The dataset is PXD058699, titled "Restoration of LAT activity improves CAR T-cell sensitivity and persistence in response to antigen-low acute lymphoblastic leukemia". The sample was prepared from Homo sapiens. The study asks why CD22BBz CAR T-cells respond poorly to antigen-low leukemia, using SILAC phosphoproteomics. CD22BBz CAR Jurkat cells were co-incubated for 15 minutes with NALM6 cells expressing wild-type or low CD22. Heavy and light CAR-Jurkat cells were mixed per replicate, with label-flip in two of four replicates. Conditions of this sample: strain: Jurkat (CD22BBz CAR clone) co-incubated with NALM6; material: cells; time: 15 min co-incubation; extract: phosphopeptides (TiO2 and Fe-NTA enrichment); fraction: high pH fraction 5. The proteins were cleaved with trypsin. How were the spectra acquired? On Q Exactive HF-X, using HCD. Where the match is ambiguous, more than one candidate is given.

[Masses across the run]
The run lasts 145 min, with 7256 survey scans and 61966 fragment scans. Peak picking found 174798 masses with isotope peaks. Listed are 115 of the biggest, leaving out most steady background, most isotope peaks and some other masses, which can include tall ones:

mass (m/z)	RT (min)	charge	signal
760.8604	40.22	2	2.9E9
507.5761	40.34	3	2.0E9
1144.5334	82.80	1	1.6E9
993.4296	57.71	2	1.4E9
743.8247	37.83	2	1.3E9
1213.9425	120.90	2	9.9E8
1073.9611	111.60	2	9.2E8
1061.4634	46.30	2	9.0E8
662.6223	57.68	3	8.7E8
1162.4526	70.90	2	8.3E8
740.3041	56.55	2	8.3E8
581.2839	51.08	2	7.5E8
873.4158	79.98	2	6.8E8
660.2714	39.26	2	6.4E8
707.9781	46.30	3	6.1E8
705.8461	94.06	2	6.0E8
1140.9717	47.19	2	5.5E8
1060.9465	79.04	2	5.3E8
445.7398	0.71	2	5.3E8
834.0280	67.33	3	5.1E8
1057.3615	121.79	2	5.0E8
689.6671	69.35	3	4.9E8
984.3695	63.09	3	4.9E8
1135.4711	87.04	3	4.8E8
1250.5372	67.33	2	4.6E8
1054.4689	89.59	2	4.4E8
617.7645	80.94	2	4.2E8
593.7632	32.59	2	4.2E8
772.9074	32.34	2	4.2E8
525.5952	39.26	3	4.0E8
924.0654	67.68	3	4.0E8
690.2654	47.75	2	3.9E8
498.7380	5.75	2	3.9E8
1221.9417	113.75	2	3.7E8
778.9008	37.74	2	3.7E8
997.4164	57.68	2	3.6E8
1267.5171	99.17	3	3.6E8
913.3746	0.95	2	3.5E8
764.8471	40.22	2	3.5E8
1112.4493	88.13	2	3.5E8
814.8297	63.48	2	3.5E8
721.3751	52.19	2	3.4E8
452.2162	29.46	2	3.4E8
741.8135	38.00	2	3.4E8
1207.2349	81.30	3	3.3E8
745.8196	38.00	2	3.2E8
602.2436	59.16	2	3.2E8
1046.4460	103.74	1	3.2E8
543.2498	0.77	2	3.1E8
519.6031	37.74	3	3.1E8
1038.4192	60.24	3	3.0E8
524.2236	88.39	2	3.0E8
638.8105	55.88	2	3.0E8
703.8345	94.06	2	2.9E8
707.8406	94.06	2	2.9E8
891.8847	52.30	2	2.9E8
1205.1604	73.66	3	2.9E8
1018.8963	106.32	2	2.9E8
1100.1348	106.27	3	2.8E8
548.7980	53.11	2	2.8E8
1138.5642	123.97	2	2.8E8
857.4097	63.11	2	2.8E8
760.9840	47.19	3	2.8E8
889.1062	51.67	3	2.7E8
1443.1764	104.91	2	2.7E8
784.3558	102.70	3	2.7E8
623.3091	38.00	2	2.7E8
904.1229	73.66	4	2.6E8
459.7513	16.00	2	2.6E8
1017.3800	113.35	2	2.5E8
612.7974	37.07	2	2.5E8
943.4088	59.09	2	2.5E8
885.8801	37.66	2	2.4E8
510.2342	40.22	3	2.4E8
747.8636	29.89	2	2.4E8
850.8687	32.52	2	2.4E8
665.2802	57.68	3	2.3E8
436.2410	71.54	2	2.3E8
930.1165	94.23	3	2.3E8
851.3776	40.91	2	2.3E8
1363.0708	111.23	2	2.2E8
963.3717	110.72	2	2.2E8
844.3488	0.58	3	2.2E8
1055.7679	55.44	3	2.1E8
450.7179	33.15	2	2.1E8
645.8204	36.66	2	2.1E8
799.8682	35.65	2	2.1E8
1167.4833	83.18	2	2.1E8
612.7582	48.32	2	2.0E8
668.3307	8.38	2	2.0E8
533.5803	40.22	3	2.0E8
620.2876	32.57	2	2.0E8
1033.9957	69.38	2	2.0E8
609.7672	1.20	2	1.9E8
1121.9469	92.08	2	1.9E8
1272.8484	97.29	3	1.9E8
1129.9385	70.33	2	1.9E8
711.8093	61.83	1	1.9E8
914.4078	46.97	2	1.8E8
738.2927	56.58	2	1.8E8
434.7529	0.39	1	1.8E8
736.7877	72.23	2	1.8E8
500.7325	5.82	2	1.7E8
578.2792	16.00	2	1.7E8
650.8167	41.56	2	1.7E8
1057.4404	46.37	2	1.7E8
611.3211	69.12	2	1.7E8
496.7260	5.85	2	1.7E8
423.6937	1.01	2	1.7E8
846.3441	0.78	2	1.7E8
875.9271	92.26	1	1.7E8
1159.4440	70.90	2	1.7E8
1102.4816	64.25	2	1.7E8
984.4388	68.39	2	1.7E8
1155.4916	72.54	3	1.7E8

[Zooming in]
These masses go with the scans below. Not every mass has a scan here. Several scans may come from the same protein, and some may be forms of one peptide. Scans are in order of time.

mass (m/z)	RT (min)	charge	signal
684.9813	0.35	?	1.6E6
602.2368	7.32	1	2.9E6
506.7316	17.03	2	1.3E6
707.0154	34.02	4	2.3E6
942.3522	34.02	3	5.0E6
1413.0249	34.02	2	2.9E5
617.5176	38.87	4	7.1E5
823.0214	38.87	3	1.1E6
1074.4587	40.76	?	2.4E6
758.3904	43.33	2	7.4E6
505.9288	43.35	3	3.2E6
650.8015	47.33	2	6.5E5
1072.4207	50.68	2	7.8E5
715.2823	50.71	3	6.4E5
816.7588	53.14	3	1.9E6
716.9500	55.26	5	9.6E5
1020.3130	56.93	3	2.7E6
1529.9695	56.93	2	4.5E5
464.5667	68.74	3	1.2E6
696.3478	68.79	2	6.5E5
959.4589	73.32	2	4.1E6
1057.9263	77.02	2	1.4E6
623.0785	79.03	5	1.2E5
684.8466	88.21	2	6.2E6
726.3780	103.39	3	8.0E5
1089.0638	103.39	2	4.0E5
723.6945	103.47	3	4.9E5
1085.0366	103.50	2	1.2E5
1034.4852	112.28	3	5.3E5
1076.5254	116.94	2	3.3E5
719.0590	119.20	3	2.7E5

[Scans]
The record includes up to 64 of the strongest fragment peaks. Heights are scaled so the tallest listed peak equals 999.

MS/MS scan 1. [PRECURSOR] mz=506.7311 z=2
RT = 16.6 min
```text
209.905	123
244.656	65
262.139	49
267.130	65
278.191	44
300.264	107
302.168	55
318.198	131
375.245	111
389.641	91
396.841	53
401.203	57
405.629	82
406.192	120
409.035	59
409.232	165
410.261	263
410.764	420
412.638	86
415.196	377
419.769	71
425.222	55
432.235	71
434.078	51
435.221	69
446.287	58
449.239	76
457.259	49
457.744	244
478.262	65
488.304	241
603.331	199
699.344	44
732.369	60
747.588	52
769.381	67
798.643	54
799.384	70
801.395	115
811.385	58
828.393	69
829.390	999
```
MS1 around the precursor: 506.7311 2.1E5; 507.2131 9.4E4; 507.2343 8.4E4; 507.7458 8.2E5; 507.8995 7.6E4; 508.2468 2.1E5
Shortlist:
#1 LS[+79.9663]EDGLHR[+6.0201]	99%
Source protein: Transcription factor ETV6 (ETV6, P41212)
Labelled peaks:
y4++: 244.656
y5++: 302.168
y2: 318.198
y7-H3PO4++: 401.203
precursor-H3PO4++: 457.744
y4: 488.304
y5: 603.331
y6: 732.369
y7-H3PO4: 801.395

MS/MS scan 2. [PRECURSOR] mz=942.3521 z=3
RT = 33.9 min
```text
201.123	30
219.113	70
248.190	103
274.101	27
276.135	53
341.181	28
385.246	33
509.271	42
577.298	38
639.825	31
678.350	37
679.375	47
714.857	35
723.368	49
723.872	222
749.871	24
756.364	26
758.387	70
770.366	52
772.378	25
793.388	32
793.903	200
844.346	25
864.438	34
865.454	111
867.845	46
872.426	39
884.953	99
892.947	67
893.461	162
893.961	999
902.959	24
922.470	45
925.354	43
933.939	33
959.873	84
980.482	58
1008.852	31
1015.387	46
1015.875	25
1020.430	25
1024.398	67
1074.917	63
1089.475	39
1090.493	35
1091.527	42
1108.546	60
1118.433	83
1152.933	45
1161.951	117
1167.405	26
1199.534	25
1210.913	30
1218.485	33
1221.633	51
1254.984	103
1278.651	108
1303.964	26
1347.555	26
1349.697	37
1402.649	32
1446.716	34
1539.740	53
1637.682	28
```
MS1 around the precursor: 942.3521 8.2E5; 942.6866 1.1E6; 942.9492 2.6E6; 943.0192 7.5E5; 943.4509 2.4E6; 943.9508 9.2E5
Shortlist:
#1 AFGESSTES[+79.9663]DEEEEEGC[+57.0215]GHTHC[+57.0215]VR[+6.0201]	99%
Source protein: E3 ubiquitin-protein ligase PPP1R11 (PPP1R11, O60927)
Labelled peaks:
b2: 219.113
internal GES: 274.101
b3: 276.135
y4: 577.298
y5: 678.350
y14++: 867.845
y7: 872.426
y15++: 925.354
y16-H3PO4++: 959.873
y16++: 1008.852
y17-H3PO4++: 1024.398
y18-H3PO4++: 1074.917
y9: 1089.475
y19-H3PO4++: 1118.433
y20-H3PO4++: 1161.951
y19++: 1167.405
y22-H3PO4++: 1254.984
y22++: 1303.964
y11: 1347.555

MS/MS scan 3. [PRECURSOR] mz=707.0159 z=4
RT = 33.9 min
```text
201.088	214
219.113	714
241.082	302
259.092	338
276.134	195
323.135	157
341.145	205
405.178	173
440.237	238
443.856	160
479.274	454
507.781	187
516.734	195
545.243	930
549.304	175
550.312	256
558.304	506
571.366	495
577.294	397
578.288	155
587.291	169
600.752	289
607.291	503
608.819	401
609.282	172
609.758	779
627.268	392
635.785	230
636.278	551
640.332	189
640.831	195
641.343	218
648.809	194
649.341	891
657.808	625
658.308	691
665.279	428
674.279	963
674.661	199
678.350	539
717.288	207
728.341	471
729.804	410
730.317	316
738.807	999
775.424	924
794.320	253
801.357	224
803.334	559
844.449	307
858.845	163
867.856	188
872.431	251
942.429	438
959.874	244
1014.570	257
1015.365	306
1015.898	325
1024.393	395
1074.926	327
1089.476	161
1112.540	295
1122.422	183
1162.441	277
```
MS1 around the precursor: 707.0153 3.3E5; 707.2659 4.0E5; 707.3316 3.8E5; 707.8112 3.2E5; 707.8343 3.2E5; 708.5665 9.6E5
Same neutral mass as scan 2, in a different charge state and at about the same time. Recurring here: scan 2's b2, b3, y4, y5, y7, y9 and y14++.
Shortlist:
#1 AFGESSTES[+79.9663]DEEEEEGC[+57.0215]GHTHC[+57.0215]VR[+6.0201]	95%
Source protein: E3 ubiquitin-protein ligase PPP1R11 (PPP1R11, O60927)
Labelled peaks:
b2: 219.113
internal EE-H2O: 241.082
internal EE: 259.092
b3: 276.134
b4: 405.178
y3: 440.237
y8++: 516.734
y9++: 545.243
y4: 577.294
y10-H2O++: 600.752
y10++: 609.758
y11-H2O++: 665.279
y11++: 674.279
y5: 678.350
y12-H2O++: 729.804
y12++: 738.807
y13-H2O++: 794.320
y13++: 803.334
y14-H2O++: 858.845
y14++: 867.856
y7: 872.431
y16-H3PO4++: 959.874
y17-H3PO4++: 1024.393
y18-H3PO4++: 1074.926
y9: 1089.476
b11-H3PO4: 1122.422

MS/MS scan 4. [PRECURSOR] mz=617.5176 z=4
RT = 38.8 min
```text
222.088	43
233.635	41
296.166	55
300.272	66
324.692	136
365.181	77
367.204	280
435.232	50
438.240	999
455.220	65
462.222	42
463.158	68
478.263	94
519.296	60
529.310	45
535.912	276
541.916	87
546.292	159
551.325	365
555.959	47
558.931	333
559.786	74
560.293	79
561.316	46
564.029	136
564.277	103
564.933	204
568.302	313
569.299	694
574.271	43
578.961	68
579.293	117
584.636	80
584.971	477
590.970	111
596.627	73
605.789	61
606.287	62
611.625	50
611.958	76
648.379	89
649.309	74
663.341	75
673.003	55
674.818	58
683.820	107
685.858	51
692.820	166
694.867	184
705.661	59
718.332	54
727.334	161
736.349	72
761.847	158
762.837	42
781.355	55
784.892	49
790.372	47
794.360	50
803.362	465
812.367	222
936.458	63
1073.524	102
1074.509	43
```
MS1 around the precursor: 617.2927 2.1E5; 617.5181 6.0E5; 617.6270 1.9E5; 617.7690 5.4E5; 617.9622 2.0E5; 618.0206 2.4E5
Shortlist:
#1 IR[+6.0201]EEELC[+57.0215]HHSSS[+79.9663]ST[+79.9663]PLAADR[+6.0201]	30%
#2 IR[+6.0201]EEELC[+57.0215]HHSS[+79.9663]SST[+79.9663]PLAADR[+6.0201]	20%
#3 IR[+6.0201]EEELC[+57.0215]HHSSS[+79.9663]S[+79.9663]TPLAADR[+6.0201]	20%
#4 IR[+6.0201]EEELC[+57.0215]HHSSSS[+79.9663]T[+79.9663]PLAADR[+6.0201]	10%
The doubt is over which residue is modified.
Source protein: Nuclear envelope pore membrane protein POM 121 (POM121, Q96HA1), if the peptide is right
Labelled peaks under the best match:
y2: 296.166
y6++: 324.692
y3: 367.204
y4: 438.240
b11+++: 462.222
y5: 551.325
b9++: 605.789
b9++ isotope: 606.287
y6: 648.379
b10++: 649.309
b5: 663.341
b11-H2O++: 683.820
b11++: 692.820
b12-H3PO4++: 727.334
y7-NH3: 812.367
b7: 936.458
b8: 1073.524

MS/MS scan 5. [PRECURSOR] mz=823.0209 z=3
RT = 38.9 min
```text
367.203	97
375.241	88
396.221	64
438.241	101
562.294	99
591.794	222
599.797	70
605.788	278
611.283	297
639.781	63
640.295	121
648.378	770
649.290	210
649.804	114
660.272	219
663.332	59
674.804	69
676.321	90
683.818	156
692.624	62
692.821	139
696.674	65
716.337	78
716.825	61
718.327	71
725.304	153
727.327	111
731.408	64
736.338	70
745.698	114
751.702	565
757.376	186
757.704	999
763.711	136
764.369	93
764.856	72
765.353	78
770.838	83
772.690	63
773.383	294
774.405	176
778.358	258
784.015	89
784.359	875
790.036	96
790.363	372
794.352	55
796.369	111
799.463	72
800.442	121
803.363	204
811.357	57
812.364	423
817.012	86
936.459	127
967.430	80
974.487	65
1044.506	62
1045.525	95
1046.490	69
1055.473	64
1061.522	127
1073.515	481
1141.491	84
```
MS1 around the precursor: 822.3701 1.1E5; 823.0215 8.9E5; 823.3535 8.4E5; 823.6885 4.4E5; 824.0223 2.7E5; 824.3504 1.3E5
Shortlist:
#1 IR[+6.0201]EEELC[+57.0215]HHS[+79.9663]SSST[+79.9663]PLAADR[+6.0201]	65%
#2 IR[+6.0201]EEELC[+57.0215]HHSSSS[+79.9663]T[+79.9663]PLAADR[+6.0201]	15%
#3 IR[+6.0201]EEELC[+57.0215]HHSS[+79.9663]SST[+79.9663]PLAADR[+6.0201]	10%
The doubt is over which residue is modified.
Source protein: Nuclear envelope pore membrane protein POM 121 (POM121, Q96HA1)
Labelled peaks under the best match:
y3: 367.203
y4: 438.241
b9++: 605.788
b10-H3PO4++: 640.295
y6: 648.378
b5: 663.332
b11-H3PO4++: 683.818
b12-H3PO4++: 727.327
y7-H3PO4: 731.408
b13-H3PO4++: 770.838
precursor-H3PO4+++: 790.363
y7-NH3: 812.364
precursor-H2O+++: 817.012
b7: 936.459
a8: 1045.525
b8: 1073.515

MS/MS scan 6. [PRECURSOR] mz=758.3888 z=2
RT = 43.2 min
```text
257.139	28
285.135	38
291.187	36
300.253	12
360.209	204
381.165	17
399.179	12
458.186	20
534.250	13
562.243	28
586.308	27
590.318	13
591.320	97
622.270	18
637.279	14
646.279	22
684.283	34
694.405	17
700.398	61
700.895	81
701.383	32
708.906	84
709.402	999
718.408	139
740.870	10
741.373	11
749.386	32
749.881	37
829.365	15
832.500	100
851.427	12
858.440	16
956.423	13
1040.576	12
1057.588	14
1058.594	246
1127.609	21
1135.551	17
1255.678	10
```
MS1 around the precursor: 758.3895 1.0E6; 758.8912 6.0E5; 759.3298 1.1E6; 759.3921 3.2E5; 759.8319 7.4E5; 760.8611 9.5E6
Shortlist:
#1 R[+6.0201]QS[+79.9663]PEPSPVTLGR[+6.0201]	65%
Source protein: Bromodomain adjacent to zinc finger domain protein 1A (BAZ1A, Q9NRL2), if the peptide is right
Labelled peaks:
b2: 291.187
b3-H3PO4: 360.209
b3: 458.186
b5-H3PO4: 586.308
b5: 684.283
precursor-H3PO4++: 709.402
precursor-H2O++: 749.386
precursor-NH3++: 749.881
y8: 832.500
y10-H2O: 1040.576
y10: 1058.594
y11-H3PO4: 1127.609
y12-H3PO4: 1255.678

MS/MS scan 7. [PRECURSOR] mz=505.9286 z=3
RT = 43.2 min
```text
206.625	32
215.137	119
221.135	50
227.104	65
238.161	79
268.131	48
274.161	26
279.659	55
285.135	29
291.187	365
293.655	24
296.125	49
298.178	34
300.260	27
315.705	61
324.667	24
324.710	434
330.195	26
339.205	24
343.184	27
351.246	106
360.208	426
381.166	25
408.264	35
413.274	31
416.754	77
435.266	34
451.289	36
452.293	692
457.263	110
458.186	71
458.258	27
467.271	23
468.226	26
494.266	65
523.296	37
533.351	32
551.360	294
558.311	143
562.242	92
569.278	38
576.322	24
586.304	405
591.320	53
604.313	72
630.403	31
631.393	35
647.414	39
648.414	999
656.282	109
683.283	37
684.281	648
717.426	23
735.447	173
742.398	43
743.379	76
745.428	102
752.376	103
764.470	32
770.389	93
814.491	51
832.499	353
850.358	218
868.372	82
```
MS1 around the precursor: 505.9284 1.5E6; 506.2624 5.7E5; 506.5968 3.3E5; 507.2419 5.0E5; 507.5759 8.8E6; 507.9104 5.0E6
Shortlist:
#1 R[+6.0201]QS[+79.9663]PEPSPVTLGR[+6.0201]	99%
Source protein: Bromodomain adjacent to zinc finger domain protein 1A (BAZ1A, Q9NRL2)
Labelled peaks:
internal TL: 215.137
y2-NH3: 221.135
internal PE: 227.104
y2: 238.161
b2-NH3: 274.161
b2: 291.187
b5-H3PO4++: 293.655
internal PVT: 298.178
y6-H2O++: 315.705
y6++: 324.710
y3: 351.246
b3-H3PO4: 360.208
y8++: 416.754
y4-NH3: 435.266
y4: 452.293
b4-H3PO4: 457.263
b3: 458.186
y5-H2O: 533.351
y5: 551.360
b5-H3PO4: 586.304
y6-H2O: 630.403
y6-NH3: 631.393
y6: 648.414
a5: 656.282
b5: 684.281
y7: 735.447
b7-H3PO4: 770.389
y8-H2O: 814.491
y8: 832.499
b7-H2O: 850.358
b7: 868.372

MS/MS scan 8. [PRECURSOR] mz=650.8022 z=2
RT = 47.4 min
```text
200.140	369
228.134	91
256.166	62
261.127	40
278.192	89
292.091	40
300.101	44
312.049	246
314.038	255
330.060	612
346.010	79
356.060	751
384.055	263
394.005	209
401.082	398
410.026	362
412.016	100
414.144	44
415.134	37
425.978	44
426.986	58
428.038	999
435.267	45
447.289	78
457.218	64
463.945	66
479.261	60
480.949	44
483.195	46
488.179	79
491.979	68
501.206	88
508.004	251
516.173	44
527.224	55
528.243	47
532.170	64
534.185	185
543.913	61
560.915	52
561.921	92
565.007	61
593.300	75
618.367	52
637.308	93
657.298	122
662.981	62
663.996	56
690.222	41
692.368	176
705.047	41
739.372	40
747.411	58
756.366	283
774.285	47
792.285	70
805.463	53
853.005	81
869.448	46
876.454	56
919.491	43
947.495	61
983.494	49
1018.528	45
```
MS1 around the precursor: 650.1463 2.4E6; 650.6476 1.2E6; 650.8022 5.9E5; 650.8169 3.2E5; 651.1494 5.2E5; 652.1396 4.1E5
Shortlist:
#1 EGMNIVEAM[+15.9949]ER[+6.0201]	90%
Source protein: Peptidyl-prolyl cis-trans isomerase A (PPIA, P62937)
Labelled peaks:
b3-H2O: 300.101
b4-H2O: 414.144
y3: 457.218
b5-H2O: 527.224
y5-CH4SO: 593.300
y5: 657.298
y6-CH4SO: 692.368
y6: 756.366
y7: 869.448
y8-CH4SO: 919.491
y8: 983.494

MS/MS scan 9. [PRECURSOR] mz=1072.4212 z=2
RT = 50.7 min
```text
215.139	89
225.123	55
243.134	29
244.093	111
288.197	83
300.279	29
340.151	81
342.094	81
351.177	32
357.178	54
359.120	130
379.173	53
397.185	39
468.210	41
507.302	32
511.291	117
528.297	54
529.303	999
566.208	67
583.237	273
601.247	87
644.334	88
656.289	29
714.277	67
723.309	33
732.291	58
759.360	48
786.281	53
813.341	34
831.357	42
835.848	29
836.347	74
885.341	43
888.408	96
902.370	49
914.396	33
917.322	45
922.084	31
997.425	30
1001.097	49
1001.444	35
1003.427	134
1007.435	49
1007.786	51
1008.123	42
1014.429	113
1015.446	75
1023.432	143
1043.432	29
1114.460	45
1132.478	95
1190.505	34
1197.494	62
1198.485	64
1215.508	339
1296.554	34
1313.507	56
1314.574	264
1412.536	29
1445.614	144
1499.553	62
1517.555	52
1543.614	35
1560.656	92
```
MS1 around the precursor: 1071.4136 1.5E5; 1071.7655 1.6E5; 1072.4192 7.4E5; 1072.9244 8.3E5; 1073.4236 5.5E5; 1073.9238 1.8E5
Shortlist:
#1 ELDQDMVT[+79.9663]EDEDDPGSHK[+4.0251]	99%
Source protein: Bromodomain adjacent to zinc finger domain protein 1A (BAZ1A, Q9NRL2)
Labelled peaks:
a2: 215.139
b2-H2O: 225.123
b2: 243.134
internal DQ: 244.093
y2: 288.197
b3-H2O: 340.151
internal LDQ: 357.178
internal DQD: 359.120
internal PGSH: 379.173
b4-H2O: 468.210
y5-H2O: 511.291
y5: 529.303
b5-H2O: 583.237
b5: 601.247
y6: 644.334
b6-H2O: 714.277
y13-H3PO4++: 723.309
b6: 732.291
y7: 759.360
b7-H2O: 813.341
b7: 831.357
y15-NH3++: 885.341
y8: 888.408
y16-H3PO4++: 902.370
b8-H3PO4: 914.396
y9: 1003.427
precursor-H3PO4++: 1023.432
b9-H3PO4: 1043.432
y10-H2O: 1114.460
y10: 1132.478
y11-H3PO4: 1215.508
y11: 1313.507
y12-H3PO4: 1314.574
y12: 1412.536
y13-H3PO4: 1445.614
b13-H3PO4: 1517.555
y13: 1543.614
y14-H3PO4: 1560.656

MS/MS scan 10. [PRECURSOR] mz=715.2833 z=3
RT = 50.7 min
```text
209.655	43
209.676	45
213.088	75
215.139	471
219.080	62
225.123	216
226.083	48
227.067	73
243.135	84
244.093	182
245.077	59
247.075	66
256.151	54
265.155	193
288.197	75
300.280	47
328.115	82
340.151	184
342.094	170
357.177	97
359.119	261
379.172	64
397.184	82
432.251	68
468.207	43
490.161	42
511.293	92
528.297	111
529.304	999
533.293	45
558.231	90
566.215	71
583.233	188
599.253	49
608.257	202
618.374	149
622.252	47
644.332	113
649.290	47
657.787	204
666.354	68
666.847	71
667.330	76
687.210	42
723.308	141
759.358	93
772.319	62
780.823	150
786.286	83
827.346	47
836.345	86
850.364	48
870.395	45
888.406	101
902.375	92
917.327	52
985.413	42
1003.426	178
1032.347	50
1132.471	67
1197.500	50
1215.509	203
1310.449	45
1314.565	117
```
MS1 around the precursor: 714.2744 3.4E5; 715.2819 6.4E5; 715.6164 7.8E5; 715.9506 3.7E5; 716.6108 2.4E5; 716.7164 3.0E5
Same neutral mass as scan 9, at another charge and at about the same time. Recurring here: that scan's b2, y2, y5, y6, y7, y8, y9 and y10.
Shortlist:
#1 ELDQDMVT[+79.9663]EDEDDPGSHK[+4.0251]	99%
Source protein: Bromodomain adjacent to zinc finger domain protein 1A (BAZ1A, Q9NRL2)
Labelled peaks:
internal DP: 213.088
a2: 215.139
internal DM-CO: 219.080
b2-H2O: 225.123
internal ED-H2O: 227.067
b2: 243.135
internal DQ: 244.093
internal ED: 245.077
internal DM: 247.075
y5-H2O++: 256.151
y5++: 265.155
y2: 288.197
internal DDP: 328.115
b3-H2O: 340.151
internal LDQ: 357.177
internal DQD: 359.119
internal PGSH: 379.172
y4: 432.251
b4-H2O: 468.207
internal DQDM: 490.161
y5-H2O: 511.293
y5: 529.304
y10-NH3++: 558.231
b5-H2O: 583.233
y11-H3PO4++: 608.257
y6: 644.332
y12-H3PO4++: 657.787
y13-H3PO4++: 723.308
y7: 759.358
y14-H3PO4++: 780.823
y8-H2O: 870.395
y8: 888.406
y16-H3PO4++: 902.375
y9-H2O: 985.413
y9: 1003.426
y10: 1132.471
y11-H3PO4: 1215.509
y12-H3PO4: 1314.565

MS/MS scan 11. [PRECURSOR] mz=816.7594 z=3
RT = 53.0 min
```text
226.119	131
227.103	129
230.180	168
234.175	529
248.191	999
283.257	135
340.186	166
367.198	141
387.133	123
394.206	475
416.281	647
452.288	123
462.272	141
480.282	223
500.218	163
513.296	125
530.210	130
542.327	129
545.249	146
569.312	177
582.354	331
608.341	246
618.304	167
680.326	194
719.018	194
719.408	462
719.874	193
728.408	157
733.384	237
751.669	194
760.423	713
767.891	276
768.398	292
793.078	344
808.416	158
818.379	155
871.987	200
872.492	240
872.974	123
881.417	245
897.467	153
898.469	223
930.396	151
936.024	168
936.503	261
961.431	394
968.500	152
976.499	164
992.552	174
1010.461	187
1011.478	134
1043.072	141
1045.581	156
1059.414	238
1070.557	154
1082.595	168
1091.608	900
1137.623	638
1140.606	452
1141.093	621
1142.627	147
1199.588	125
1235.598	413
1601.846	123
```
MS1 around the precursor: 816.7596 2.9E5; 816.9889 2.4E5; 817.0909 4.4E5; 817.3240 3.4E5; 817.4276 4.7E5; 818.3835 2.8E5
Shortlist:
#1 APPTLQAETATK[+4.0251]PQATSAPS[+79.9663]PAPK[+4.0251]	70%
#2 APPTLQAETATK[+4.0251]PQATS[+79.9663]APSPAPK[+4.0251]	15%
#3 APPTLQAETATK[+4.0251]PQAT[+79.9663]SAPSPAPK[+4.0251]	5%
The doubt is over which residue is modified.
Source protein: Nuclear envelope pore membrane protein POM 121 (POM121, Q96HA1) (or a close relative)
Labelled peaks under the best match:
internal PQ: 226.119
y2-H2O: 230.180
internal TK[+4.0251]: 234.175
y2: 248.191
b4: 367.198
y4: 416.281
a5: 452.288
b5-H2O: 462.272
b5: 480.282
y12-H3PO4++: 569.312
y6-H3PO4: 582.354
b6: 608.341
y12++: 618.304
y6: 680.326
y23+++: 793.078
b8: 808.416
y18-H3PO4++: 871.987
y18-H3PO4++ isotope: 872.492
y20-H3PO4++: 992.552
y21-H3PO4++: 1043.072
y22-H3PO4++: 1091.608
y12-H3PO4: 1137.623
y12: 1235.598

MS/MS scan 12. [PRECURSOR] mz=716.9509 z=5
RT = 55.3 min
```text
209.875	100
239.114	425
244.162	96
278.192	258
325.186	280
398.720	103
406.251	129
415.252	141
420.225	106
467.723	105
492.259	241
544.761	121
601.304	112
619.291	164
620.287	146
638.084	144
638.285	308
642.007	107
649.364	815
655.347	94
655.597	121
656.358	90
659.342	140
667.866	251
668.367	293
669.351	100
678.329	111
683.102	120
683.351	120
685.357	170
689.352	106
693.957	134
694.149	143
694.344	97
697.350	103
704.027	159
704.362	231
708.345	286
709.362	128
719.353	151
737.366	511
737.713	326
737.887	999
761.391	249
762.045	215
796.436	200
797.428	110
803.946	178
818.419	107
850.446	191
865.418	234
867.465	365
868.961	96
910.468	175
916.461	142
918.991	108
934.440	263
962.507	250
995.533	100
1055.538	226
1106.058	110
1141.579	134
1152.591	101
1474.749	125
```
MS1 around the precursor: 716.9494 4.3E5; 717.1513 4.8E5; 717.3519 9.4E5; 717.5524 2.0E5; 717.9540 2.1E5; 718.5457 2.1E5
Shortlist:
#1 THTSGPGVQS[+79.9663]PGLATGESTEK[+4.0251]PPQGEVAFPHHPR[+6.0201]	99%
Source protein: Zinc finger protein 446 (ZNF446, Q9NWS9)
Labelled peaks:
b2: 239.114
y2: 278.192
y5++: 325.186
y6++: 398.720
y3: 415.252
b10-H3PO4++: 467.723
y13+++: 492.259
b12-H3PO4++: 544.761
b13-H3PO4++: 601.304
b7-H2O: 620.287
b7: 638.285
y17+++: 642.007
y5: 649.364
y12++: 689.352
precursor-H3PO4^5: 697.350
y19+++: 704.027
y19+++ isotope: 704.362
a8: 709.362
b8-H2O: 719.353
b8: 737.366
y20+++: 737.713
y13++: 737.887
y21+++: 761.391
y6: 796.436
y14++: 803.946
y24+++: 850.446
b9: 865.418
y7: 867.465
y16-NH3++: 910.468
y16++: 918.991
b10-H3PO4: 934.440
y17++: 962.507
y19++: 1055.538
y20++: 1106.058
y21++: 1141.579
y10: 1152.591
y13: 1474.749

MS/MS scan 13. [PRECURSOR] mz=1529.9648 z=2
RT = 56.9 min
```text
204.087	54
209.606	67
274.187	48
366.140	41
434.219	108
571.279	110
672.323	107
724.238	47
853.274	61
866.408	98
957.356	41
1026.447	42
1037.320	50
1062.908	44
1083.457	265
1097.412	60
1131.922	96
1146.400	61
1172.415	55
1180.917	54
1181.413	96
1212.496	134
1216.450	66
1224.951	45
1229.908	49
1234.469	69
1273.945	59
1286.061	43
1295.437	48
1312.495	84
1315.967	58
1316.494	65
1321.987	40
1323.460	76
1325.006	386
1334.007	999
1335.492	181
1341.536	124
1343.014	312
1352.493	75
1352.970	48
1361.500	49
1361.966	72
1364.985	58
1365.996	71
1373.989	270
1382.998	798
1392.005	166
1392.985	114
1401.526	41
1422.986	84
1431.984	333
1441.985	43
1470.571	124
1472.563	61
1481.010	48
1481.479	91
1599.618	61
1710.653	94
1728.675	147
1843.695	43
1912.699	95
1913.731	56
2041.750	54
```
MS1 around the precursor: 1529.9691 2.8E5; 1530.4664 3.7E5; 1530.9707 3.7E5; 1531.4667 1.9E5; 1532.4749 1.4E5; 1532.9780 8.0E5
Shortlist:
#1 AFGES[+79.9663]S[+79.9663]T[+79.9663]ES[+79.9663]DEEEEEGC[+57.0215]GHTHC[+57.0215]VR	90%
Source protein: E3 ubiquitin-protein ligase PPP1R11 (PPP1R11, O60927)
Labelled peaks:
y2: 274.187
y3: 434.219
y4: 571.279
y5: 672.323
y7: 866.408
y8: 1026.447
y9: 1083.457
y10: 1212.496
y11: 1341.536
y12: 1470.571
y13: 1599.618
y14-H2O: 1710.653
y14: 1728.675
y15: 1843.695
y16-H3PO4: 1912.699
y17-H3PO4: 2041.750

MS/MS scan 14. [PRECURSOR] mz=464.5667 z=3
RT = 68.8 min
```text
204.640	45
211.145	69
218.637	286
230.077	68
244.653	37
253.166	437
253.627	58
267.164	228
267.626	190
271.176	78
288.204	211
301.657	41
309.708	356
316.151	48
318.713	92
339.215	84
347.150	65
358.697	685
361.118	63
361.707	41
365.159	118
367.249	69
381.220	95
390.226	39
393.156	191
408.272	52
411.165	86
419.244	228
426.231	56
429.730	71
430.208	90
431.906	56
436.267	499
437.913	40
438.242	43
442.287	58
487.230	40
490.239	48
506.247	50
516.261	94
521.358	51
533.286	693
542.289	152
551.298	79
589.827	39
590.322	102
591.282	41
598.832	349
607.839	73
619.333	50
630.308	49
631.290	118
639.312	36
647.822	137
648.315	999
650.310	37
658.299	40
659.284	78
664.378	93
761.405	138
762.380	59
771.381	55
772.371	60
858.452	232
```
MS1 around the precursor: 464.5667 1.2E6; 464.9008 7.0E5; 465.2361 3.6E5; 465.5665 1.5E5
Shortlist:
#1 PLRS[+79.9663]PLDNMIR	99%
Source protein: Transcription factor ETV6 (ETV6, P41212)
Labelled peaks:
b2: 211.145
b4-H3PO4++: 218.637
internal DN: 230.077
b5-H3PO4++: 267.164
b4++: 267.626
y2-NH3: 271.176
y2: 288.204
b5++: 316.151
internal DNM: 361.118
b3: 367.249
b7-H3PO4++: 381.220
y3: 419.244
y7++: 429.730
b7++: 430.208
precursor-H3PO4+++: 431.906
b4-H3PO4: 436.267
b8-H3PO4++: 438.242
b8++: 487.230
y4-NH3: 516.261
y4: 533.286
y9-H3PO4++: 542.289
y9++: 591.282
y10-H3PO4++: 598.832
y5-H2O: 630.308
y10-NH3++: 639.312
y10++: 647.822
y5: 648.315
y6: 761.405
y7: 858.452

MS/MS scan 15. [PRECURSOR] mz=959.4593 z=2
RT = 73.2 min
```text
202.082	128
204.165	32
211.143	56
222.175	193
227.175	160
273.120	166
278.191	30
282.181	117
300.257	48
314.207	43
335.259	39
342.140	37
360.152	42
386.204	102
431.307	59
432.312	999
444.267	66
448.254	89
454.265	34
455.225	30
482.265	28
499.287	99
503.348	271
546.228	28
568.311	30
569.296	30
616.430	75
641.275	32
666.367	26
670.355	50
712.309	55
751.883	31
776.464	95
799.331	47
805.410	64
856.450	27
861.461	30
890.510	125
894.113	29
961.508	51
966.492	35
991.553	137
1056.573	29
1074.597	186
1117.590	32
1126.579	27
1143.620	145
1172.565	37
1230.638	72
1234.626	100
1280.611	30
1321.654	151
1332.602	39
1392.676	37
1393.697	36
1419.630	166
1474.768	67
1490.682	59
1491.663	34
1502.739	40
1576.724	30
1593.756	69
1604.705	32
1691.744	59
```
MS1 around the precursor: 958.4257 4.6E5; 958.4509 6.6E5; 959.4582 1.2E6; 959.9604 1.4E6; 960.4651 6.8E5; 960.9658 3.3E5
Shortlist:
#1 IISNASC[+57.0215]T[+79.9663]TNC[+57.0215]LAPLAK[+4.0251]	90%
#2 IISNASC[+57.0215]TT[+79.9663]NC[+57.0215]LAPLAK[+4.0251]	5%
The doubt is over which residue is modified.
Source protein: Glyceraldehyde-3-phosphate dehydrogenase (GAPDH, P04406)
Labelled peaks under the best match:
internal SN: 202.082
y2-H2O: 204.165
internal PL: 211.143
y2: 222.175
b2: 227.175
internal SNA: 273.120
internal LAP: 282.181
b3: 314.207
y3: 335.259
internal SNAS: 360.152
internal ISNA: 386.204
y4: 432.312
b5-NH3: 482.265
b5: 499.287
y5: 503.348
b6-H2O: 568.311
b6-NH3: 569.296
y6: 616.430
y7: 776.464
y8: 890.510
y9: 991.553
y10-H3PO4: 1074.597
y10: 1172.565
y11-H3PO4: 1234.626
y12-H3PO4: 1321.654
y11: 1332.602
y12: 1419.630
y15-H3PO4: 1593.756
y14: 1604.705
y15: 1691.744

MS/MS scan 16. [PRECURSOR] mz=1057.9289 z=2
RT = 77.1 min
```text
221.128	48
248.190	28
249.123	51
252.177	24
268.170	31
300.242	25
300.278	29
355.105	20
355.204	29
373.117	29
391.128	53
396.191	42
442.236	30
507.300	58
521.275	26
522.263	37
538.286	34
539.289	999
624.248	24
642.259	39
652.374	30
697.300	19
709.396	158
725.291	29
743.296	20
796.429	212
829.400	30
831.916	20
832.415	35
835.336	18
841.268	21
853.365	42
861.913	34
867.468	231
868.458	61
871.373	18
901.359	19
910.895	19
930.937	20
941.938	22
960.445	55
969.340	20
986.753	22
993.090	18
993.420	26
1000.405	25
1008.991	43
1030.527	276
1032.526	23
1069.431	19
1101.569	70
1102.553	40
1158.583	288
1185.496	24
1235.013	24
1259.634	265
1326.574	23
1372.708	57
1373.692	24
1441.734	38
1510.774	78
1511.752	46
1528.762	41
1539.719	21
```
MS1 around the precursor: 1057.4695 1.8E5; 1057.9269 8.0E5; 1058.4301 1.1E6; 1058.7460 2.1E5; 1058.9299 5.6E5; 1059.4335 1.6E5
Shortlist:
#1 SS[+79.9663]SM[+15.9949]SS[+79.9663]LTGAYASGIPSSSR[+6.0201]	35%
#2 SSS[+79.9663]M[+15.9949]SS[+79.9663]LTGAYASGIPSSSR[+6.0201]	30%
#3 S[+79.9663]SSM[+15.9949]SS[+79.9663]LTGAYASGIPSSSR[+6.0201]	25%
The doubt is over which residue is modified.
Source protein: Nuclear envelope pore membrane protein POM 121 (POM121, Q96HA1)
Labelled peaks under the best match:
y2: 268.170
y3: 355.204
b4-H3PO4: 391.128
y4: 442.236
y5-H2O: 521.275
y5-NH3: 522.263
y5: 539.289
y6: 652.374
y7: 709.396
y8: 796.429
y9: 867.468
y10: 1030.527
y11: 1101.569
y12: 1158.583
y13: 1259.634
y14: 1372.708
y15-H3PO4: 1441.734
y16-H3PO4: 1528.762
y15: 1539.719

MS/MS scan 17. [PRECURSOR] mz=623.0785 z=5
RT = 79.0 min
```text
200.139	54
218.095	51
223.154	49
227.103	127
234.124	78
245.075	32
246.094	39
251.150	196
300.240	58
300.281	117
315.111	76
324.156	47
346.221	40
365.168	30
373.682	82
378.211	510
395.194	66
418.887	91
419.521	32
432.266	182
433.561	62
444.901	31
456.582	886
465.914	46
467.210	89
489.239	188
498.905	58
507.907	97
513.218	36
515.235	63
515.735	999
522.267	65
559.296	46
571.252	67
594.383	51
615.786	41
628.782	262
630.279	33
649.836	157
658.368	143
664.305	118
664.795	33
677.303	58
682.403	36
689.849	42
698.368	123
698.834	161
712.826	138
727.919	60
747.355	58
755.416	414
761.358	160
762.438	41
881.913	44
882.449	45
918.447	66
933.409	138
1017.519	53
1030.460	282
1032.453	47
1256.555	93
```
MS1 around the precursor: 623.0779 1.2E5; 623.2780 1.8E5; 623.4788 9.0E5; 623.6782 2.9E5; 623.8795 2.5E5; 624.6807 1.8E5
Shortlist:
#1 LHNGNAS[+79.9663]PPR[+6.0201]VPS[+79.9663]PPPAPEPPWHC[+57.0215]GDR[+6.0201]	90%
Source protein: Protein KHNYN (KHNYN, O15037)
Labelled peaks:
a2: 223.154
b2: 251.150
internal PEP: 324.156
internal PAPE: 395.194
y10+++: 419.521
y7++: 467.210
y13+++: 507.907
y4: 513.218
y8++: 515.735
y9-H2O++: 571.252
y10++: 628.782
y11++: 664.305
y12++: 712.826
y13++: 761.358
y7: 933.409
y8: 1030.460
b19-H2O++: 1032.453
y10: 1256.555

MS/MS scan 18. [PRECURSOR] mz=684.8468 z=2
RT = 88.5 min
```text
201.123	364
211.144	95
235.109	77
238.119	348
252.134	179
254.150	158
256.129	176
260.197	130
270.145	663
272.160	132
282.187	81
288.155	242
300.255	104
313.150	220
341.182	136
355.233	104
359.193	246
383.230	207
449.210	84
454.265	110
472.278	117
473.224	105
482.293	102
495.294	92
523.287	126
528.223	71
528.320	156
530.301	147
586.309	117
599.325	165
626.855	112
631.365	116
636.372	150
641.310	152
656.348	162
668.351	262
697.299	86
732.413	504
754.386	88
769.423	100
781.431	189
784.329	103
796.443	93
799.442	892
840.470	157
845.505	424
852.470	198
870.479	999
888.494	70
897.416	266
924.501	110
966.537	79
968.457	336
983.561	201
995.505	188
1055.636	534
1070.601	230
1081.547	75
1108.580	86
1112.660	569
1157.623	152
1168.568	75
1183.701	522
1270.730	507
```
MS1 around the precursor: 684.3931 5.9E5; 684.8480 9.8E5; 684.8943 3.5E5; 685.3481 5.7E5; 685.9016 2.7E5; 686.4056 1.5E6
Shortlist:
#1 LSSLALSS[+79.9663]FTTR[+6.0201]	95%
Source protein: Phospholipid-transporting ATPase ID (ATP8B2, P98198)
Labelled peaks:
b2: 201.123
internal SLA-H2O: 254.150
b3-H2O: 270.145
internal SLA: 272.160
y2: 282.187
b3: 288.155
internal SSLA: 359.193
y3: 383.230
y7++: 449.210
b5-H2O: 454.265
b5: 472.278
y4: 530.301
y5-H3PO4: 599.325
y5: 697.299
y6: 784.329
y7-H3PO4: 799.442
y8-H3PO4: 870.479
y7: 897.416
y8: 968.457
y9-H3PO4: 983.561
y10-H3PO4: 1070.601
y9: 1081.547
y11-H3PO4: 1157.623
y10: 1168.568

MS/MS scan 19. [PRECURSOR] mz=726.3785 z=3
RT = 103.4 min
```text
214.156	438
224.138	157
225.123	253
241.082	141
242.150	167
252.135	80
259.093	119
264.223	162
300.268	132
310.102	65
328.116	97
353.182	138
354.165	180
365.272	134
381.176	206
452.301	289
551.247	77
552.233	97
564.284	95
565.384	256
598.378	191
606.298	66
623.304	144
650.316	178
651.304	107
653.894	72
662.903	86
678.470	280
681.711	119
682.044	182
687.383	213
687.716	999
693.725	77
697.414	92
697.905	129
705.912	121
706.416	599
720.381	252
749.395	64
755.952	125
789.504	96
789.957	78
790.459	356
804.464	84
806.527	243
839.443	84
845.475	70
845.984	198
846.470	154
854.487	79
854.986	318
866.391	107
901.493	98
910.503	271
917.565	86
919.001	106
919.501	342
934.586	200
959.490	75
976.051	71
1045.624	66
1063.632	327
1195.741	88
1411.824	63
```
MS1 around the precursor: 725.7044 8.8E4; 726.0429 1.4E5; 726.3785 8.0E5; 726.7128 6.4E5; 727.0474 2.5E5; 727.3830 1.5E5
Shortlist:
#1 QLEES[+79.9663]VSEK[+4.0251]EQQLLSTLK[+4.0251]	99%
Source protein: Chromosome-associated kinesin KIF4A (KIF4A, O95239)
Labelled peaks:
a2: 214.156
b2-H2O: 224.138
b2-NH3: 225.123
internal EE-H2O: 241.082
b2: 242.150
internal EE: 259.093
y2: 264.223
b3-H2O: 353.182
b3-NH3: 354.165
y3: 365.272
y4: 452.301
y5: 565.384
y10++: 598.378
y11-H2O++: 653.894
y11++: 662.903
y6: 678.470
precursor-H3PO4+++: 693.725
y12-H2O++: 697.414
y12-NH3++: 697.905
y12++: 706.416
precursor-H2O+++: 720.381
y13++: 755.952
y7-NH3: 789.504
y14-H3PO4++: 790.459
y7: 806.527
y14++: 839.443
y15-H3PO4++: 854.986
y8-NH3: 917.565
y16-H3PO4++: 919.501
y8: 934.586
y16-H2O++: 959.490
y17-H3PO4++: 976.051
y9-H2O: 1045.624
y9: 1063.632
y10: 1195.741
y12: 1411.824

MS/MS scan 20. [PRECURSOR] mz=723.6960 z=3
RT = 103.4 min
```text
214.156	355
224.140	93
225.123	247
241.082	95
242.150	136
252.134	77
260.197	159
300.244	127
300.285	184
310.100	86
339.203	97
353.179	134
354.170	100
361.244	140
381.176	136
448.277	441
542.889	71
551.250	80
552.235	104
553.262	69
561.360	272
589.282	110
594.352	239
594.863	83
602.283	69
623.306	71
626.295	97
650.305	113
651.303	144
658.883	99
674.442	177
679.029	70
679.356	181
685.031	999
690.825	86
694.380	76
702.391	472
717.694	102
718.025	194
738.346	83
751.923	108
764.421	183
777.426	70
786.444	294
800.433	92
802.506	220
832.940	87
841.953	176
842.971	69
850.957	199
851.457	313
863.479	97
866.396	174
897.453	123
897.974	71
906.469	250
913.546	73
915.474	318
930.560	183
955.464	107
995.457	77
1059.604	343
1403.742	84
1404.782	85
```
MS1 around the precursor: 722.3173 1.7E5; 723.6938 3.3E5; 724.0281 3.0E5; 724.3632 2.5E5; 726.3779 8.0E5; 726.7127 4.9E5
Relative to scan 19, this peptide measures about 8.05 Da lighter. Recurring here: scan 19's b2. Shifted by that mass, divided by the ion's charge: that scan's y10++ to 594.352, y12++ to 702.391, y13++ to 751.923.
Shortlist:
#1 QLEES[+79.9663]VSEKEQQLLSTLK	99%
Source protein: Chromosome-associated kinesin KIF4A (KIF4A, O95239)
Labelled peaks:
a2: 214.156
b2-H2O: 224.140
b2-NH3: 225.123
b2: 242.150
y2: 260.197
b3-H2O: 353.179
b3-NH3: 354.170
y3: 361.244
y4: 448.277
y5: 561.360
y10++: 594.352
y6: 674.442
y12++: 702.391
precursor-H2O+++: 717.694
precursor-NH3+++: 718.025
y13++: 751.923
y14-H3PO4++: 786.444
y7: 802.506
y15-H3PO4++: 850.957
y15-H3PO4++ isotope: 851.457
y16-H3PO4++: 915.474
y8: 930.560
y16-H2O++: 955.464
y9: 1059.604

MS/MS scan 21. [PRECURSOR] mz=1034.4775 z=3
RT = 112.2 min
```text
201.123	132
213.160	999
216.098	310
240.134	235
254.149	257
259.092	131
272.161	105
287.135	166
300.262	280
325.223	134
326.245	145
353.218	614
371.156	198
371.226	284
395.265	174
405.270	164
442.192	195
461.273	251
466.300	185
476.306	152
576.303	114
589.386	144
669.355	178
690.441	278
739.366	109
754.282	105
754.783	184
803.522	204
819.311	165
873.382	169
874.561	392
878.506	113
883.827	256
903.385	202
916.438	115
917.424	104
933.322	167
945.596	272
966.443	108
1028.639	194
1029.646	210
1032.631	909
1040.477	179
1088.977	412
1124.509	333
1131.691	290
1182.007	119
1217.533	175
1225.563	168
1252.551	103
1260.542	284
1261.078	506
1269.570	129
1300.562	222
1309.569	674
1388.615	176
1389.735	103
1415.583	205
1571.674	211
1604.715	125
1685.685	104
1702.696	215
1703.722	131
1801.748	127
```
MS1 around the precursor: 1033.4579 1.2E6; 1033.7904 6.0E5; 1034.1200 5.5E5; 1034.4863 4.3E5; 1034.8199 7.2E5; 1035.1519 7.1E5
Shortlist:
#1 VIISAPSADAPMFVMGVNHEK[+4.0251]Y[+79.9663]DNS[+79.9663]LK[+4.0251]	90%
Source protein: Glyceraldehyde-3-phosphate dehydrogenase (GAPDH, P04406)
Labelled peaks:
b2: 213.160
internal ISA-H2O: 254.149
internal ISA: 272.161
b3: 326.245
internal PSAD: 371.156
b4-H2O: 395.265
internal PSADA: 442.192
b5-H2O: 466.300
y17++: 1088.977
y19++: 1182.007
y20++: 1217.533
y22-H2O++: 1300.562
y22++: 1309.569
y24++: 1388.615
y10: 1415.583
y12: 1571.674
y13-NH3: 1685.685
y13: 1702.696

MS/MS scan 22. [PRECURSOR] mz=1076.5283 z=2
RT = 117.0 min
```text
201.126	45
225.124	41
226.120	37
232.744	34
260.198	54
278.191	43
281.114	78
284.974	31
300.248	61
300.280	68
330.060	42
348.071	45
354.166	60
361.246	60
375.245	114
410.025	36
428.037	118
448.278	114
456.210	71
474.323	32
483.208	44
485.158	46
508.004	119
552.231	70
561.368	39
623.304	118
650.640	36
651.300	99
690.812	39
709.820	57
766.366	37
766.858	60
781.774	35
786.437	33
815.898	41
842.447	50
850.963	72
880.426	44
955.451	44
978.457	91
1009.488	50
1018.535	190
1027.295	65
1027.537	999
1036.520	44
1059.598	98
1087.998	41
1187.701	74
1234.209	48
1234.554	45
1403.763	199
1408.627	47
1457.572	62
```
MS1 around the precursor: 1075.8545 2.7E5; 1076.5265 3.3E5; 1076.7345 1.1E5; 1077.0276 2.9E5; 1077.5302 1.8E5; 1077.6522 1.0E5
Against scan 20, this peptide measures about 17.02 Da lighter. The peaks in common include that scan's y2, y3, y4, y5 and y9. Moved by the same mass: scan 20's b2 to 225.124.
Shortlist:
#1 [-17.0265]-QLEES[+79.9663]VSEKEQQLLSTLK	99%
Source protein: Chromosome-associated kinesin KIF4A (KIF4A, O95239)
Labelled peaks:
internal LS: 201.126
b2: 225.124
y2: 260.198
b3: 354.166
y3: 361.246
y4: 448.278
b4: 483.208
b5-H3PO4: 552.231
y5: 561.368
b6-H3PO4: 651.300
b12-H3PO4++: 690.812
y14-H3PO4++: 786.437
y15-H3PO4++: 850.963
y16-H2O++: 955.451
precursor-H3PO4++: 1027.537
y9: 1059.598
y10: 1187.701
y12: 1403.763

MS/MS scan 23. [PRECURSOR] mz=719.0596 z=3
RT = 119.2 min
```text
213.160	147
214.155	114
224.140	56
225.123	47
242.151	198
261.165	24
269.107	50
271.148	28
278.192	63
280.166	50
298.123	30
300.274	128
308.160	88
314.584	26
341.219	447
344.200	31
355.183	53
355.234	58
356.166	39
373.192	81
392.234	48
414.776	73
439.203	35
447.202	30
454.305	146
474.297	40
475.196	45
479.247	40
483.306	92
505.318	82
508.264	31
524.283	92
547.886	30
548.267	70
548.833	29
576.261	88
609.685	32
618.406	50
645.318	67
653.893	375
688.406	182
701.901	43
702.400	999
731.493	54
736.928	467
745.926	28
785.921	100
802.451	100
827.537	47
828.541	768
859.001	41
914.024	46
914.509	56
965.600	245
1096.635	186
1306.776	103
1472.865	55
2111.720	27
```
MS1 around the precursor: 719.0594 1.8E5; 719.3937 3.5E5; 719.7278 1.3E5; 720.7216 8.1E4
Shortlist:
#1 VIQLMPS[+79.9663]PIMHPLILNPR[+6.0201]	99%
Source protein: Transcription factor ETV6 (ETV6, P41212)
Labelled peaks:
b2: 213.160
internal IQ-CO: 214.155
internal IQ: 242.151
y2-NH3: 261.165
internal MH: 269.107
y2: 278.192
b3: 341.219
internal IQL: 355.234
internal QLM: 373.192
y3: 392.234
y7++: 414.776
b4: 454.305
internal PS[+79.9663]PI: 475.196
internal PIMH: 479.247
y8++: 483.306
y4: 505.318
y9++: 548.833
y5: 618.406
y11++: 653.893
y12-H3PO4++: 688.406
y6: 731.493
y13-H3PO4++: 736.928
y13++: 785.921
y14-H3PO4++: 802.451
y7: 828.541
y15-H3PO4++: 859.001
y8: 965.600
y9: 1096.635
y11: 1306.776
y13-H3PO4: 1472.865

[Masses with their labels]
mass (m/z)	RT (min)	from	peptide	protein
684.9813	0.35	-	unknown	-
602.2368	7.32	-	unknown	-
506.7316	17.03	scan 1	LS[+79.9663]EDGLHR[+6.0201]	ETV6
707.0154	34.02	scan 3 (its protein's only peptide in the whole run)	AFGESSTES[+79.9663]DEEEEEGC[+57.0215]GHTHC[+57.0215]VR[+6.0201]	PPP1R11 (rests on one peptide)
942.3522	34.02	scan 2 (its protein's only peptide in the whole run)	AFGESSTES[+79.9663]DEEEEEGC[+57.0215]GHTHC[+57.0215]VR[+6.0201]	PPP1R11 (rests on one peptide)
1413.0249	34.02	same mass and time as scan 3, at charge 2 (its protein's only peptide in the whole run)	AFGESSTES[+79.9663]DEEEEEGC[+57.0215]GHTHC[+57.0215]VR[+6.0201]	PPP1R11 (rests on one peptide)
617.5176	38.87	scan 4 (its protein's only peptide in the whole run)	IR[+6.0201]EEELC[+57.0215]HHSSS[+79.9663]ST[+79.9663]PLAADR[+6.0201] (only a guess)	POM121, if the peptide is right (rests on one peptide)
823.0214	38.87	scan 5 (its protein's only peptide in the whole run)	IR[+6.0201]EEELC[+57.0215]HHS[+79.9663]SSST[+79.9663]PLAADR[+6.0201] (site uncertain)	POM121 (rests on one peptide)
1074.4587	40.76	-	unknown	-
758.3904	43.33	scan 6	R[+6.0201]QS[+79.9663]PEPSPVTLGR[+6.0201] (uncertain)	BAZ1A, if the peptide is right
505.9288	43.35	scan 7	R[+6.0201]QS[+79.9663]PEPSPVTLGR[+6.0201]	BAZ1A
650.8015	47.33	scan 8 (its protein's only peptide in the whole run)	EGMNIVEAM[+15.9949]ER[+6.0201]	PPIA (rests on one peptide)
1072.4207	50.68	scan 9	ELDQDMVT[+79.9663]EDEDDPGSHK[+4.0251]	BAZ1A
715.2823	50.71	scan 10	ELDQDMVT[+79.9663]EDEDDPGSHK[+4.0251]	BAZ1A
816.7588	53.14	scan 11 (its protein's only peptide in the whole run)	APPTLQAETATK[+4.0251]PQATSAPS[+79.9663]PAPK[+4.0251] (site uncertain)	POM121 (or a close relative) (rests on one peptide)
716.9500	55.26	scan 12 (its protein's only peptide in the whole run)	THTSGPGVQS[+79.9663]PGLATGESTEK[+4.0251]PPQGEVAFPHHPR[+6.0201]	ZNF446 (rests on one peptide)
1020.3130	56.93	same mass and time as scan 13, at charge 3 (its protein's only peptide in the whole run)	AFGES[+79.9663]S[+79.9663]T[+79.9663]ES[+79.9663]DEEEEEGC[+57.0215]GHTHC[+57.0215]VR	PPP1R11 (rests on one peptide)
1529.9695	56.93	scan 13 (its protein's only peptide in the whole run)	AFGES[+79.9663]S[+79.9663]T[+79.9663]ES[+79.9663]DEEEEEGC[+57.0215]GHTHC[+57.0215]VR	PPP1R11 (rests on one peptide)
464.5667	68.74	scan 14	PLRS[+79.9663]PLDNMIR	ETV6
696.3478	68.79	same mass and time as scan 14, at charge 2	PLRS[+79.9663]PLDNMIR	ETV6
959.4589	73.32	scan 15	IISNASC[+57.0215]T[+79.9663]TNC[+57.0215]LAPLAK[+4.0251] (site uncertain)	GAPDH
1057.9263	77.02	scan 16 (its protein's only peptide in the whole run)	SS[+79.9663]SM[+15.9949]SS[+79.9663]LTGAYASGIPSSSR[+6.0201] (site uncertain)	POM121 (rests on one peptide)
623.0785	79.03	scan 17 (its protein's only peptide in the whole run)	LHNGNAS[+79.9663]PPR[+6.0201]VPS[+79.9663]PPPAPEPPWHC[+57.0215]GDR[+6.0201]	KHNYN (rests on one peptide)
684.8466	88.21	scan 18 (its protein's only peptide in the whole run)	LSSLALSS[+79.9663]FTTR[+6.0201]	ATP8B2 (rests on one peptide)
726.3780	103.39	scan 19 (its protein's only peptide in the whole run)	QLEES[+79.9663]VSEK[+4.0251]EQQLLSTLK[+4.0251]	KIF4A (rests on one peptide)
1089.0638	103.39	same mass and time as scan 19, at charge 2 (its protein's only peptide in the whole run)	QLEES[+79.9663]VSEK[+4.0251]EQQLLSTLK[+4.0251]	KIF4A (rests on one peptide)
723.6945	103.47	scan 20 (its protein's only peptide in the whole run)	QLEES[+79.9663]VSEKEQQLLSTLK	KIF4A (rests on one peptide)
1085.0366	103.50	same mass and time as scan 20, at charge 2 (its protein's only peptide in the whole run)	QLEES[+79.9663]VSEKEQQLLSTLK	KIF4A (rests on one peptide)
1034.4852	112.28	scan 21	VIISAPSADAPMFVMGVNHEK[+4.0251]Y[+79.9663]DNS[+79.9663]LK[+4.0251]	GAPDH
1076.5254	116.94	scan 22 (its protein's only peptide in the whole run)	[-17.0265]-QLEES[+79.9663]VSEKEQQLLSTLK	KIF4A (rests on one peptide)
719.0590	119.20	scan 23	VIQLMPS[+79.9663]PIMHPLILNPR[+6.0201]	ETV6

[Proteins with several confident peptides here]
- Scans 1, 14 and 23: 3 peptides of Transcription factor ETV6 (ETV6, P41212). These scans cover residues 200-210, 265-282 and 292-299 of its 452 residues.
- Scans 5, 11 and 16: 3 peptides of Nuclear envelope pore membrane protein POM 121 (POM121, Q96HA1). These scans cover residues 391-410, 455-474 and 678-701 of its 1249 residues. 1 of the peptides could also come from a close relative. Scan 4 may belong here too.
- Scans 7, 9 and 10: 2 peptides of Bromodomain adjacent to zinc finger domain protein 1A (BAZ1A, Q9NRL2). These scans cover residues 724-741 and 1411-1423 of its 1556 residues. Scan 6 may belong here too.
- Scans 15 and 21: 2 peptides of Glyceraldehyde-3-phosphate dehydrogenase (GAPDH, P04406). These scans cover residues 119-162 of its 335 residues.